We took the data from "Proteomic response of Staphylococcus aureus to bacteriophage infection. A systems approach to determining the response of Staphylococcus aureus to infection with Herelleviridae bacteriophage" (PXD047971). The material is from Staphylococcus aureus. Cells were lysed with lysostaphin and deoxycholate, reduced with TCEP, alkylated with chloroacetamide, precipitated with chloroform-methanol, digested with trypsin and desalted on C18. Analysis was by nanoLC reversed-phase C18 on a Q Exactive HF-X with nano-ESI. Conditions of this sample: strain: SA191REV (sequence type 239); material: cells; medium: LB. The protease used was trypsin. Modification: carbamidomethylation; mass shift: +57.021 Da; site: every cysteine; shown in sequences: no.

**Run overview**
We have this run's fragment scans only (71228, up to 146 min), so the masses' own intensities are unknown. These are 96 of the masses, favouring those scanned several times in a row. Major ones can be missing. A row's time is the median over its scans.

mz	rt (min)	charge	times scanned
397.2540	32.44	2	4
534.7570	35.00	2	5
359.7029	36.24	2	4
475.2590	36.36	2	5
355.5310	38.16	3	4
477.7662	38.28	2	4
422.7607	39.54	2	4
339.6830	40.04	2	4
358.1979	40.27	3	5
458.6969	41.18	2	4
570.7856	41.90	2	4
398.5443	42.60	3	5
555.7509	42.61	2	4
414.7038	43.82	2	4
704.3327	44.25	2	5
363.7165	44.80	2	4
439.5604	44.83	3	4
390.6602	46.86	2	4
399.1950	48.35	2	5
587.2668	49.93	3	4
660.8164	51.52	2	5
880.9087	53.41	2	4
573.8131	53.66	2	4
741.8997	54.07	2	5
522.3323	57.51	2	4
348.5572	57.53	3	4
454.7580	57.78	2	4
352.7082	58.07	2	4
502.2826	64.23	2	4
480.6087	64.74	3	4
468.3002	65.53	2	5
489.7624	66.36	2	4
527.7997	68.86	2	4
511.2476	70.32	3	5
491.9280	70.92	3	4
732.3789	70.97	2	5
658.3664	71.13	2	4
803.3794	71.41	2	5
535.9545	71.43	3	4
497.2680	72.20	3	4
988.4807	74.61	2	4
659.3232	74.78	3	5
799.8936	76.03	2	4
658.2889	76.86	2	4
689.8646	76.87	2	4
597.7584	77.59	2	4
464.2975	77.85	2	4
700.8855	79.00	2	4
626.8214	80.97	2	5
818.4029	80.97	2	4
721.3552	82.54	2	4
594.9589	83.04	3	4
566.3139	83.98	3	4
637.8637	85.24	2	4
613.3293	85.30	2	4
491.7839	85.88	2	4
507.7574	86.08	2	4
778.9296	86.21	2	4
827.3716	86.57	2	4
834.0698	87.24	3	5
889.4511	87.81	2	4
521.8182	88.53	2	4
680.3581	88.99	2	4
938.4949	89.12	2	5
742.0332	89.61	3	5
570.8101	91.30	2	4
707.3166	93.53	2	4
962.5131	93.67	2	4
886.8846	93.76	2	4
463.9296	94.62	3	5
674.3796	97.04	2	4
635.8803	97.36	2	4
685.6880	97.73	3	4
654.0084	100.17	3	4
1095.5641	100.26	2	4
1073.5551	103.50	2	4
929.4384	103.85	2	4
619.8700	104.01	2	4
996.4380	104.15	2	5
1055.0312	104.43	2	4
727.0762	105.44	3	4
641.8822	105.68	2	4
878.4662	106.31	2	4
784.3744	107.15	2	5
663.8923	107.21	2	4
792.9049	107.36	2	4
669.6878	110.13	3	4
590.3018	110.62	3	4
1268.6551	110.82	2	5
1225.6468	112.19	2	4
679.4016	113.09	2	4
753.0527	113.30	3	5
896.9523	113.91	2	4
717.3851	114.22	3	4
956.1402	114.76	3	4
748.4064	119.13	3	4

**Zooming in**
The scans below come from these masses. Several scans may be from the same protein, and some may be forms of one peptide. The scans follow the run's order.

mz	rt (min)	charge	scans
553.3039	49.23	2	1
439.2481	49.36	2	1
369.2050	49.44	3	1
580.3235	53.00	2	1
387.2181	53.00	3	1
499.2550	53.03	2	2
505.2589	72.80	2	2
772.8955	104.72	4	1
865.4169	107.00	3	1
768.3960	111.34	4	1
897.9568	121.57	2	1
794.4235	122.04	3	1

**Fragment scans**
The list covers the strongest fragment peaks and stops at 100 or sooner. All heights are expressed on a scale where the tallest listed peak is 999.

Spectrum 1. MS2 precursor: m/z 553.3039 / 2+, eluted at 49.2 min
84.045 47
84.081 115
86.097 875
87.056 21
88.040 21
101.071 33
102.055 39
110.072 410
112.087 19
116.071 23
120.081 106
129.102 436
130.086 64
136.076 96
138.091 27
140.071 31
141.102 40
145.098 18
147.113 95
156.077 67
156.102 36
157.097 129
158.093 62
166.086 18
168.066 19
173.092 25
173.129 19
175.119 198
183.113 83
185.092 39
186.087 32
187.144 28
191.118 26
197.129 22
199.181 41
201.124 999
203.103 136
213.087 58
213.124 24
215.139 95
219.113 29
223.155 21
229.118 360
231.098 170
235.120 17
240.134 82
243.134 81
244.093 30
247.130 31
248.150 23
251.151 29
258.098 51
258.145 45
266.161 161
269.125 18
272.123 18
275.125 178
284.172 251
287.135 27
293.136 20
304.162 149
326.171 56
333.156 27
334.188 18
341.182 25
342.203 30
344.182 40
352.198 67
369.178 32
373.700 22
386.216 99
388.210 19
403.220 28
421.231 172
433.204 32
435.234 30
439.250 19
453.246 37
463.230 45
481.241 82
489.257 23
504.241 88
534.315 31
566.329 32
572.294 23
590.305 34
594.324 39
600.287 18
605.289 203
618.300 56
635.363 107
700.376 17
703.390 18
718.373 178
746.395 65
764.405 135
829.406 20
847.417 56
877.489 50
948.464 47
Call: DLIETIHHK, 99%
Identified fragments:
m/z 84.05: imm(E-H2O)
m/z 84.08: imm(K-NH3)
m/z 86.10: imm(L/I)
m/z 88.04: a1
m/z 102.06: imm(E)
m/z 110.07: imm(H)
m/z 129.10: y1-H2O
m/z 130.09: y1-NH3
m/z 147.11: y1
m/z 187.14: internal TI-CO
m/z 197.13: internal TI-H2O
m/z 201.12: a2
m/z 203.10: internal ET-CO
m/z 213.09: internal ET-H2O
m/z 215.14: internal TI
m/z 223.16: internal IH-CO
m/z 229.12: b2
m/z 231.10: internal ET
m/z 243.13: internal IE
m/z 247.13: internal HH-CO
m/z 251.15: internal IH
m/z 266.16: y2-H2O
m/z 275.13: internal HH
m/z 284.17: y2
m/z 326.17: internal IET-H2O
m/z 334.19: internal TIH-H2O
m/z 342.20: b3
m/z 344.18: internal IET
m/z 352.20: internal TIH
m/z 373.70: y6-H2O^2
m/z 388.21: internal IHH
m/z 403.22: y3-H2O
m/z 421.23: y3
m/z 439.25: y7^2
m/z 481.24: internal ETIH
m/z 489.26: internal TIHH
m/z 534.32: y4
m/z 572.29: b5
m/z 635.36: y5
m/z 746.40: y6-H2O
m/z 764.41: y6
m/z 877.49: y7
Probably co-isolated: GVTELTAEER, 2+, precursor 552.78. Ions: b2 157.10, y1 175.12, b3 258.15, y2 304.16, y3 433.20, y4 504.24, y5 605.29, y6 718.37, y7 847.42, y8 948.46

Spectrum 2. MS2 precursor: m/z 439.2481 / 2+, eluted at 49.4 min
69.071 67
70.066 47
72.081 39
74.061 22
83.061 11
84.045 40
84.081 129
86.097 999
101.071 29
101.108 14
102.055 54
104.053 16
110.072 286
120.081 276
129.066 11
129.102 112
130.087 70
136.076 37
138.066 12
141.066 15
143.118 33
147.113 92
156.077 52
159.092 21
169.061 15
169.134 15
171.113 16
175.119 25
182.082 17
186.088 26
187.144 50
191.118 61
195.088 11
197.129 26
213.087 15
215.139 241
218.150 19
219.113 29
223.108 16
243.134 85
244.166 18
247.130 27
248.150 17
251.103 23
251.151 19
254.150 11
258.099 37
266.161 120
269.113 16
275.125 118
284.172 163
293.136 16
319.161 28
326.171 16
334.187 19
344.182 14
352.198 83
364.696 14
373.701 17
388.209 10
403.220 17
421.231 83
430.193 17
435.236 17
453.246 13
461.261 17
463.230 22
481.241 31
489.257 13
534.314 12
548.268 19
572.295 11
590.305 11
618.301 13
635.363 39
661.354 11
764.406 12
Relative to scan 1, the neutral mass is about 228.11 Da lighter. The peaks in common include scan 1's y1, y2, y3, y4, y5 and y6. Moved by the same mass: scan 1's b5 to 344.18 (b3 here).
Call: IETIHHK, 99%
Identified fragments:
m/z 74.06: imm(T)
m/z 84.05: imm(E-H2O)
m/z 84.08: imm(K-NH3)
m/z 86.10: imm(L/I)
m/z 101.11: imm(K)
m/z 102.06: imm(E)
m/z 110.07: imm(H)
m/z 129.10: y1-H2O
m/z 130.09: y1-NH3
m/z 147.11: y1
m/z 215.14: a2
m/z 243.13: b2
m/z 247.13: internal HH-CO
m/z 251.15: internal IH
m/z 266.16: y2-H2O
m/z 275.13: internal HH
m/z 284.17: y2
m/z 326.17: b3-H2O
m/z 334.19: internal TIH-H2O
m/z 344.18: b3
m/z 352.20: internal TIH
m/z 373.70: y6-H2O^2
m/z 388.21: internal IHH
m/z 403.22: y3-H2O
m/z 421.23: y3
m/z 481.24: internal ETIH
m/z 489.26: internal TIHH
m/z 534.31: y4
m/z 635.36: y5
m/z 764.41: y6

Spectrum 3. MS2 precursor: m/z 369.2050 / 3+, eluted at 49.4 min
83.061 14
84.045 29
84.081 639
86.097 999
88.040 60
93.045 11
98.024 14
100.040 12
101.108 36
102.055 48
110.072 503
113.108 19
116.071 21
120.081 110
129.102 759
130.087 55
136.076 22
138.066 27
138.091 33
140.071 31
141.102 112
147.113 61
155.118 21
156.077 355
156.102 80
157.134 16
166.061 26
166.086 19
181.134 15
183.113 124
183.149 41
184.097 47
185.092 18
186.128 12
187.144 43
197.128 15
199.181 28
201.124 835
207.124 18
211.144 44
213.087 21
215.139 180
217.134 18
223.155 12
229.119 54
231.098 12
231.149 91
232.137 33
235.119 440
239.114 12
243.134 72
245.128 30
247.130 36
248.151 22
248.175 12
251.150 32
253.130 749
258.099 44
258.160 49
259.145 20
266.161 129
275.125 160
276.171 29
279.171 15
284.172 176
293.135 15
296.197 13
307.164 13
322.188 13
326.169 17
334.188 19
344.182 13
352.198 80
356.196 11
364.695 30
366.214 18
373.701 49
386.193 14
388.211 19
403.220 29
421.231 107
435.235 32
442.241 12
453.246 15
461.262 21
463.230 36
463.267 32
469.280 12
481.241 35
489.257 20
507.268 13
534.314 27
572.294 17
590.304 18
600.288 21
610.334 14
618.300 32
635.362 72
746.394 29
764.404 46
The same neutral mass as scan 1, at another charge and at about the same time. Recurring here: that scan's b2, b5, y1, y2, y3, y4, y5 and y6.
Call: DLIETIHHK, 99%
Identified fragments:
m/z 84.05: imm(E-H2O)
m/z 84.08: imm(K-NH3)
m/z 86.10: imm(L/I)
m/z 88.04: a1
m/z 101.11: imm(K)
m/z 102.06: imm(E)
m/z 110.07: imm(H)
m/z 129.10: y1-H2O
m/z 130.09: y1-NH3
m/z 147.11: y1
m/z 201.12: a2
m/z 229.12: b2
m/z 259.15: y4-NH3^2
m/z 266.16: y2-H2O
m/z 284.17: y2
m/z 326.17: internal IET-H2O
m/z 334.19: internal TIH-H2O
m/z 344.18: internal IET
m/z 352.20: internal TIH
m/z 373.70: y6-H2O^2
m/z 388.21: internal IHH
m/z 403.22: y3-H2O
m/z 421.23: y3
m/z 481.24: internal ETIH
m/z 489.26: internal TIHH
m/z 534.31: y4
m/z 572.29: b5
m/z 635.36: y5
m/z 746.39: y6-H2O
m/z 764.40: y6

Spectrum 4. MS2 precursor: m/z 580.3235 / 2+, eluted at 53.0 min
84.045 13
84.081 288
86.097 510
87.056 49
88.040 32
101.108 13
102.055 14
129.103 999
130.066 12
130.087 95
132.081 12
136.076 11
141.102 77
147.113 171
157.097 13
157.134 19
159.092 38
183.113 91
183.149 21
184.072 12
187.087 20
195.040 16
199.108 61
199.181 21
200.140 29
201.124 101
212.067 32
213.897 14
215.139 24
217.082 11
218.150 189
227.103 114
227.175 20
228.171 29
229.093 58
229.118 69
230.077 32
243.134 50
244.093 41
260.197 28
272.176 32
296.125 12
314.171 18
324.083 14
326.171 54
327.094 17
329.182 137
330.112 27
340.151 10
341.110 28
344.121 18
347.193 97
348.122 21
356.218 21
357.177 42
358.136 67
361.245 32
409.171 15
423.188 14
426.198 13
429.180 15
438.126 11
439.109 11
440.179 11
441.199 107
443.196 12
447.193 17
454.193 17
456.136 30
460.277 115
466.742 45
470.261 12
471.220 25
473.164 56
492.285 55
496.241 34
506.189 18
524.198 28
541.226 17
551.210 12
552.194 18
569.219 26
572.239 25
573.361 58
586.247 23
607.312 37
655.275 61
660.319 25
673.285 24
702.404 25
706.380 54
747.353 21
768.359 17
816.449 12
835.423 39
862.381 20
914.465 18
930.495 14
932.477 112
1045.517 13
Call: VKPEVDMTIK, 99%
Identified fragments:
m/z 84.05: imm(E-H2O)
m/z 84.08: imm(K-NH3)
m/z 86.10: imm(L/I)
m/z 88.04: imm(D)
m/z 101.11: imm(K)
m/z 102.06: imm(E)
m/z 129.10: y1-H2O
m/z 130.09: y1-NH3
m/z 147.11: y1
m/z 228.17: b2
m/z 260.20: y2
m/z 326.17: b6-NH3^2
m/z 330.11: internal DMT-H2O
m/z 348.12: internal DMT
m/z 361.25: y3
m/z 441.20: internal PEVD
m/z 447.19: internal VDMT
m/z 466.74: y8^2
m/z 492.29: y4
m/z 572.24: internal PEVDM
m/z 607.31: y5
m/z 673.29: internal PEVDMT
m/z 706.38: y6
m/z 835.42: y7
m/z 914.47: y8-H2O
m/z 932.48: y8
Probably co-isolated: LDNNEIIEAK, 2+, precursor 579.80. Ions: y2 218.15, b2 229.12, y3 347.19, y4 460.28, y5 573.36, b5 586.25, y6 702.40, y7 816.45, y8 930.50, y9 1045.52

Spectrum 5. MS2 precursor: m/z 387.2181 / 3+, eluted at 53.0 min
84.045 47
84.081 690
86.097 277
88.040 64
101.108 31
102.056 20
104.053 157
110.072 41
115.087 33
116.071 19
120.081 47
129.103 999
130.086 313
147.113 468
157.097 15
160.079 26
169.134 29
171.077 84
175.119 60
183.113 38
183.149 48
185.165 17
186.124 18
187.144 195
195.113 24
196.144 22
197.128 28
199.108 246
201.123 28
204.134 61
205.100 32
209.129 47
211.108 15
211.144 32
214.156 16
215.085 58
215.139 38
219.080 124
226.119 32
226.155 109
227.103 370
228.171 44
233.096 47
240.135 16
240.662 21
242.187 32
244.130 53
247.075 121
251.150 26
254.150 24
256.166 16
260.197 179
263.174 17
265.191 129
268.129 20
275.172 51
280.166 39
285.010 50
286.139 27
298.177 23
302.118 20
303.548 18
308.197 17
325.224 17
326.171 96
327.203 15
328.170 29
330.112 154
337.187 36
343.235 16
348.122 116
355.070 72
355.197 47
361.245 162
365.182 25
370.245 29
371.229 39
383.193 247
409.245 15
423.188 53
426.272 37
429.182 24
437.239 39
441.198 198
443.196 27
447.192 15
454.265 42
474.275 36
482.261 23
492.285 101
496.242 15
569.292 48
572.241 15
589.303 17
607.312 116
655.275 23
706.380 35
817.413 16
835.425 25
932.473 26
The same neutral mass as scan 4, in a different charge state and at about the same time. The peaks in common include scan 4's y1, y2, y3, y4, y5, y6, y7 and y8.
Call: VKPEVDMTIK, 99%
Identified fragments:
m/z 84.05: imm(E-H2O)
m/z 84.08: imm(K-NH3)
m/z 86.10: imm(L/I)
m/z 88.04: imm(D)
m/z 101.11: imm(K)
m/z 102.06: imm(E)
m/z 104.05: imm(M)
m/z 129.10: y1-H2O
m/z 130.09: y1-NH3
m/z 147.11: y1
m/z 211.14: b2-NH3
m/z 228.17: b2
m/z 242.19: y2-H2O
m/z 260.20: y2
m/z 308.20: b3-NH3
m/z 325.22: b3
m/z 326.17: b6-NH3^2
m/z 330.11: internal DMT-H2O
m/z 337.19: internal KPE-H2O
m/z 343.24: y3-H2O
m/z 348.12: internal DMT
m/z 355.20: internal KPE
m/z 361.25: y3
m/z 426.27: a4
m/z 437.24: b4-NH3
m/z 441.20: internal PEVD
m/z 447.19: internal VDMT
m/z 454.27: b4
m/z 474.28: y4-H2O
m/z 492.29: y4
m/z 572.24: internal PEVDM
m/z 589.30: y5-H2O
m/z 607.31: y5
m/z 706.38: y6
m/z 817.41: y7-H2O
m/z 835.43: y7
m/z 932.47: y8

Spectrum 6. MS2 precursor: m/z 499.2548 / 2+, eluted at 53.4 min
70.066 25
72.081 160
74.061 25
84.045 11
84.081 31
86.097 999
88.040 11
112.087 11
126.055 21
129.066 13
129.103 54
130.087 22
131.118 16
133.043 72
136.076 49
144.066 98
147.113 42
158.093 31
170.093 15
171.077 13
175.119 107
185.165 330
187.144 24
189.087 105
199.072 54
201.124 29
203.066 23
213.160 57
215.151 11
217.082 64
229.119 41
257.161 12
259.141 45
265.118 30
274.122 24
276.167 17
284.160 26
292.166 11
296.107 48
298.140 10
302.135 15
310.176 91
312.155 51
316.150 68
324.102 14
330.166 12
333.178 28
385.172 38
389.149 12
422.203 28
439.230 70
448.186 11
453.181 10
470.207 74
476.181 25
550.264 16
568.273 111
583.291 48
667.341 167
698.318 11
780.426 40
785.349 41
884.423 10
Call: IVSDLCYK, 99%
Identified fragments:
m/z 72.08: imm(V)
m/z 84.08: imm(K-NH3)
m/z 86.10: imm(L/I)
m/z 88.04: imm(D)
m/z 129.10: y1-H2O
m/z 130.09: y1-NH3
m/z 133.04: imm(C(cam))
m/z 136.08: imm(Y)
m/z 147.11: y1
m/z 185.17: a2
m/z 201.12: internal DL-CO
m/z 203.07: internal SD
m/z 213.16: b2
m/z 229.12: internal DL
m/z 274.12: internal LC
m/z 292.17: y2-H2O
m/z 296.11: internal CY-CO
m/z 298.14: internal SDL-H2O
m/z 302.14: internal VSD
m/z 310.18: y2
m/z 316.15: internal SDL
m/z 324.10: internal CY
m/z 389.15: internal DLC
m/z 453.18: y3-NH3
m/z 470.21: y3
m/z 476.18: internal SDLC
m/z 583.29: y4
m/z 698.32: y5
m/z 785.35: y6
m/z 884.42: y7

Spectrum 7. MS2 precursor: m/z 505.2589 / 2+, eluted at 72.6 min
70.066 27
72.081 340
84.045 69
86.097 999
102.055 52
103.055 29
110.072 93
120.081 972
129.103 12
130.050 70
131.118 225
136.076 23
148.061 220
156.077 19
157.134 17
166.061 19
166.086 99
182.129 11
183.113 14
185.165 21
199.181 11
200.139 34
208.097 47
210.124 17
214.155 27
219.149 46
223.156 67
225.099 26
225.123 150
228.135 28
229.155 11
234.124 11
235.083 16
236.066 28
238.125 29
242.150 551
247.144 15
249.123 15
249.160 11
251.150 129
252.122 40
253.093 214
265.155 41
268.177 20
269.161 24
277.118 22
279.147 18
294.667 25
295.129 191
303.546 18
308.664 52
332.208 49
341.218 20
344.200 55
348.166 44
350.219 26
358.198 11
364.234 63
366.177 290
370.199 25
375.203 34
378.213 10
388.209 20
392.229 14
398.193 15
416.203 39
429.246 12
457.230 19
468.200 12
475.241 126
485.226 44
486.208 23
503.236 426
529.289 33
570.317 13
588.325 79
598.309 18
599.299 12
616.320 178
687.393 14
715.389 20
Call: DHLHLVFE, 99%
Identified fragments:
m/z 72.08: imm(V)
m/z 84.05: imm(E-H2O)
m/z 86.10: imm(L/I)
m/z 102.06: imm(E)
m/z 110.07: imm(H)
m/z 120.08: imm(F)
m/z 130.05: y1-H2O
m/z 148.06: y1
m/z 219.15: internal VF-CO
m/z 223.16: internal HL-CO
m/z 225.10: a2
m/z 235.08: b2-H2O
m/z 247.14: internal VF
m/z 251.15: internal HL
m/z 252.12: b4^2
m/z 253.09: b2
m/z 277.12: y2-H2O
m/z 295.13: y2
m/z 308.66: b5^2
m/z 348.17: b3-H2O
m/z 350.22: internal HLV
m/z 358.20: b6^2
m/z 364.23: internal LHL
m/z 366.18: b3
m/z 388.21: internal HLH
m/z 475.24: a4
m/z 485.23: b4-H2O
m/z 503.24: b4
m/z 588.33: a5
m/z 598.31: b5-H2O
m/z 616.32: b5
m/z 687.39: a6
m/z 715.39: b6

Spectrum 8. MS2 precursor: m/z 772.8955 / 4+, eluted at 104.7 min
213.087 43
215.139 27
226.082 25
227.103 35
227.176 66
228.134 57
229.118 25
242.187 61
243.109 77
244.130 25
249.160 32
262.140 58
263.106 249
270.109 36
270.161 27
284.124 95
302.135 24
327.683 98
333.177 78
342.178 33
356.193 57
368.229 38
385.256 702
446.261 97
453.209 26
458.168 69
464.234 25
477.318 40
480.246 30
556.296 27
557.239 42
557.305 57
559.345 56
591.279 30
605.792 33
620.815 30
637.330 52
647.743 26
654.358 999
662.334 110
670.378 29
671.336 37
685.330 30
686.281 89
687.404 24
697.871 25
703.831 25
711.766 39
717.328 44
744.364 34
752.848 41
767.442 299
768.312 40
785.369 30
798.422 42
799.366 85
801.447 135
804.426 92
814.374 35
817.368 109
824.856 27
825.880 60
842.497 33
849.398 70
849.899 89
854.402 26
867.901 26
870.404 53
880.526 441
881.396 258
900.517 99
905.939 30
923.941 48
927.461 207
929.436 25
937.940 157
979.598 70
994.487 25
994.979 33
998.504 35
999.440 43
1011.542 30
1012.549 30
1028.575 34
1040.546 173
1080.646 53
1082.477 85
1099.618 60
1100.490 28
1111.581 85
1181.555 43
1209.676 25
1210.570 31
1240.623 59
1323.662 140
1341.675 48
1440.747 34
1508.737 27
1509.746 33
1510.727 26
Call: ILIHM(ox)DDAQQDHAEQLLAQVNQLLADK at M+2, 99%
Identified fragments:
m/z 227.18: b2
m/z 244.13: y2-H2O
m/z 262.14: y2
m/z 333.18: y3
m/z 342.18: internal QVN
m/z 356.19: internal NQL
m/z 446.26: y4
m/z 477.32: b4
m/z 559.35: y5
m/z 591.28: b10^2
m/z 670.38: y6-NH3
m/z 687.40: y6
m/z 717.33: b12^2
m/z 752.85: b13^2
m/z 801.45: y7
m/z 817.37: b14^2
m/z 854.40: b7
m/z 881.40: b15^2
m/z 900.52: y8
m/z 937.94: b16^2
m/z 994.49: b17^2
m/z 1011.54: y9-NH3
m/z 1012.55: y9-NH3 M+1
m/z 1028.58: y9
m/z 1099.62: y10
m/z 1181.56: b10

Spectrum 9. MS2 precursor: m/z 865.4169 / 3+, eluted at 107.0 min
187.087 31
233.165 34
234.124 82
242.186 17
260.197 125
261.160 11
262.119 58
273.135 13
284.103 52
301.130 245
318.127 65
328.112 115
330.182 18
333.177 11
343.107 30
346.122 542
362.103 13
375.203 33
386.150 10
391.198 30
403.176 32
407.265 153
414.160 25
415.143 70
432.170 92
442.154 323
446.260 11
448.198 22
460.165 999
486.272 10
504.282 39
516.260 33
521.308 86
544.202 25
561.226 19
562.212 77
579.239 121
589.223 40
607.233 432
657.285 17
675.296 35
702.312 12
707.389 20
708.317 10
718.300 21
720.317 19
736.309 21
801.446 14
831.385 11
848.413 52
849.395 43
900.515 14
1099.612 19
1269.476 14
Call: MDDAQQDHAEQLLAQVNQLLADK, 90%
Identified fragments:
m/z 333.18: y3
m/z 362.10: b3
m/z 446.26: y4
m/z 562.21: b10-H2O^2
m/z 801.45: y7
m/z 900.52: y8
m/z 1099.61: y10
m/z 1269.48: b11

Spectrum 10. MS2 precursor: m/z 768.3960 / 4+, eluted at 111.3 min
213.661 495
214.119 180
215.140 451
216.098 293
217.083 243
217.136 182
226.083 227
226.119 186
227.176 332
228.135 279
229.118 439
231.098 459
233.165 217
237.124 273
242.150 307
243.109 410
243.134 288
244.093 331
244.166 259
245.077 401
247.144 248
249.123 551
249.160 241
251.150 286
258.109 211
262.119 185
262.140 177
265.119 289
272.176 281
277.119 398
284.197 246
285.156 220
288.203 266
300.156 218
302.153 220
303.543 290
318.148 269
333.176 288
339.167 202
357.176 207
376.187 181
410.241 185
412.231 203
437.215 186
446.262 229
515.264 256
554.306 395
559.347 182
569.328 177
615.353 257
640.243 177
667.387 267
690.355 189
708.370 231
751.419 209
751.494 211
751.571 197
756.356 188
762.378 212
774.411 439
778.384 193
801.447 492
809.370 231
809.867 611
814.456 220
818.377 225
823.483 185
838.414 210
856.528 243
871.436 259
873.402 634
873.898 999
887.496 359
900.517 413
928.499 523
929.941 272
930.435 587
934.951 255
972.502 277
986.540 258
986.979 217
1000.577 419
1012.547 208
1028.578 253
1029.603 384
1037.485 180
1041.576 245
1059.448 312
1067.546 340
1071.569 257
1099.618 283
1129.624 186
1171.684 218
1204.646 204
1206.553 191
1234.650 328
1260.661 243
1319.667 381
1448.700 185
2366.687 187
Compared with scan 9, the neutral mass is about 476.33 Da heavier. Shared peaks include that scan's y3, y4, y7, y8 and y10. Moved by the same mass: scan 9's b3 to 838.41 (b7 here).
Call: ILIHMDDAQQDHAEQLLAQVNQLLADK, 99%
Identified fragments:
m/z 227.18: b2
m/z 262.14: y2
m/z 333.18: y3
m/z 446.26: y4
m/z 559.35: y5
m/z 801.45: y7
m/z 809.37: b14^2
m/z 838.41: b7
m/z 873.40: b15^2
m/z 873.90: b15^2 M+1
m/z 900.52: y8
m/z 929.94: b16^2
m/z 930.44: b16^2 M+1
m/z 1028.58: y9
m/z 1099.62: y10

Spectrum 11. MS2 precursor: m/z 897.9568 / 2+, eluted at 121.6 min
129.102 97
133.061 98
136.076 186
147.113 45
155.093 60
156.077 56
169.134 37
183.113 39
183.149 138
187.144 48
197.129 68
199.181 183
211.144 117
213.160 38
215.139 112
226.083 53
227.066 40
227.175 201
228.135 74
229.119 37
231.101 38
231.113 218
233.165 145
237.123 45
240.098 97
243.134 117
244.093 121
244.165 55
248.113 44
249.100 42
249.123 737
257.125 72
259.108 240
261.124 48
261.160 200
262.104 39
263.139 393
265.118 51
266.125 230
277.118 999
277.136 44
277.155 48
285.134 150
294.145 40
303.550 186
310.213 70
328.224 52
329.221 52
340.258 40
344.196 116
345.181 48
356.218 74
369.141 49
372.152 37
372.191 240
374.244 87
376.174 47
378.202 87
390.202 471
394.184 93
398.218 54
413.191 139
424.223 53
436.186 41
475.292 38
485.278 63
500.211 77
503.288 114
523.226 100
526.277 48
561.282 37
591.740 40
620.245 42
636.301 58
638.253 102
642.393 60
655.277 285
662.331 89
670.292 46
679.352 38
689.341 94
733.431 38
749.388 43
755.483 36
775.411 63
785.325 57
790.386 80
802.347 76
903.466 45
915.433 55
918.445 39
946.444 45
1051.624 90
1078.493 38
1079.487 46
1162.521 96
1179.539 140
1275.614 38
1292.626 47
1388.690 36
Call: EFILLTYLFHQQEN, 99%
Identified fragments:
m/z 133.06: y1
m/z 136.08: imm(Y)
m/z 187.14: internal LT-CO
m/z 197.13: internal LT-H2O
m/z 199.18: internal IL-CO
m/z 215.14: internal LT
m/z 227.18: internal IL
m/z 233.17: internal FI-CO
m/z 237.12: internal TY-CO
m/z 244.09: y2-H2O
m/z 249.12: a2
m/z 257.13: internal QQ
m/z 259.11: b2-H2O
m/z 261.16: internal FI
m/z 262.10: y2
m/z 265.12: internal TY
m/z 266.13: internal HQ
m/z 277.12: b2
m/z 277.16: internal YL
m/z 285.13: internal FH
m/z 310.21: internal LLT-H2O
m/z 328.22: internal LLT
m/z 340.26: internal ILL
m/z 372.15: y3-H2O
m/z 372.19: b3-H2O
m/z 374.24: internal FIL
m/z 378.20: internal LTY
m/z 390.20: b3
m/z 394.18: internal HQQ
m/z 398.22: internal LFH
m/z 413.19: internal FHQ
m/z 424.22: internal YLF
m/z 475.29: a4
m/z 485.28: b4-H2O
m/z 500.21: y4-H2O
m/z 503.29: b4
m/z 523.23: internal HQQE
m/z 526.28: internal LFHQ
m/z 561.28: internal YLFH
m/z 638.25: y5-NH3
m/z 655.28: y5
m/z 785.33: y6-NH3
m/z 802.35: y6
m/z 915.43: y7
m/z 1078.49: y8
m/z 1079.49: y8 M+1
m/z 1162.52: y9-NH3
m/z 1179.54: y9
m/z 1275.61: y10-NH3
m/z 1292.63: y10
m/z 1388.69: y11-NH3

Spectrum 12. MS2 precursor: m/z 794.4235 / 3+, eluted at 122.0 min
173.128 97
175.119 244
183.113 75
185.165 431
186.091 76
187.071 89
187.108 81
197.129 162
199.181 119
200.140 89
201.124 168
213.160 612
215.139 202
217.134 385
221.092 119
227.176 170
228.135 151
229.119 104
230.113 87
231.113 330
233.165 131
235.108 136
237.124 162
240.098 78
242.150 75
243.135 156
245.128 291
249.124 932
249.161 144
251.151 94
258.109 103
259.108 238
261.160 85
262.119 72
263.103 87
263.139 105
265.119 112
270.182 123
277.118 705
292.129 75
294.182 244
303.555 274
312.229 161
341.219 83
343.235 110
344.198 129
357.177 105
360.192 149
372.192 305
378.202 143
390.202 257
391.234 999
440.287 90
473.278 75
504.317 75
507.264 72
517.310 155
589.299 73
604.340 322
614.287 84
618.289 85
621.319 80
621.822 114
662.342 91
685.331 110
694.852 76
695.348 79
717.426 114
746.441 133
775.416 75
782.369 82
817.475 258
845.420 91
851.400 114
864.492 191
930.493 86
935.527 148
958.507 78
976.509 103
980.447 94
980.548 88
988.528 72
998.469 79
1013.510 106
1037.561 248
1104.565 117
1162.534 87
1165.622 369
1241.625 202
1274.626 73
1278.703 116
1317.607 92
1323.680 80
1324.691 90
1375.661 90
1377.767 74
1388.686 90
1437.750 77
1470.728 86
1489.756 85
Relative to scan 11, the neutral mass is about 586.35 Da heavier. Recurring here: scan 11's b2 and b3. Moved by the same mass: scan 11's y5 to 1241.63 (y10 here), y6 to 1388.69 (y11 here).
Call: EFILLTYLFHQQENTLPFK, 99%
Identified fragments:
m/z 249.12: a2
m/z 259.11: b2-H2O
m/z 277.12: b2
m/z 294.18: y2
m/z 360.19: internal LTY-H2O
m/z 372.19: b3-H2O
m/z 378.20: internal LTY
m/z 390.20: b3
m/z 391.23: y3
m/z 504.32: y4
m/z 621.32: y10^2
m/z 621.82: y10^2 M+1
m/z 694.85: y11^2
m/z 695.35: y11^2 M+1
m/z 717.43: b6
m/z 958.51: y8-H2O
m/z 976.51: y8
m/z 1104.57: y9
m/z 1241.63: y10
m/z 1388.69: y11
Probably co-isolated: VGEAFNVQLEDDMAFLSGVVSR, 3+, precursor 795.06. Ions: y1 175.12, b4 357.18, y5 517.31, y6 604.34, b6 618.29, b8 845.42, y8 864.49, y9 935.53

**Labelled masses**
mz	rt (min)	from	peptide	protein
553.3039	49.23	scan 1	DLIETIHHK	sarS
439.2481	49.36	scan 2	IETIHHK	sarS
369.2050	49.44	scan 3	DLIETIHHK	sarS
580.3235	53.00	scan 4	VKPEVDMTIK	sarS
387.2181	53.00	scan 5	VKPEVDMTIK	sarS
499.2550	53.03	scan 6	IVSDLCYK	sarS
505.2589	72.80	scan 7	DHLHLVFE	sarS
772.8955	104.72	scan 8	ILIHM(ox)DDAQQDHAEQLLAQVNQLLADK at M+2	sarS
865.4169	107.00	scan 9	MDDAQQDHAEQLLAQVNQLLADK	sarS
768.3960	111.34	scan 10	ILIHMDDAQQDHAEQLLAQVNQLLADK	sarS
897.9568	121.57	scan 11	EFILLTYLFHQQEN	sarS
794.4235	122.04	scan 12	EFILLTYLFHQQENTLPFK	sarS

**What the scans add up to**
- Scans 1, 2, 3, 4, 5, 6, 7, 8, 9, 10, 11 and 12: 9 peptides of HTH-type transcriptional regulator SarS (sarS, Q7A2Y8). These scans cover residues 26-54, 56-63, 179-187 and 216-250 of its 250 residues.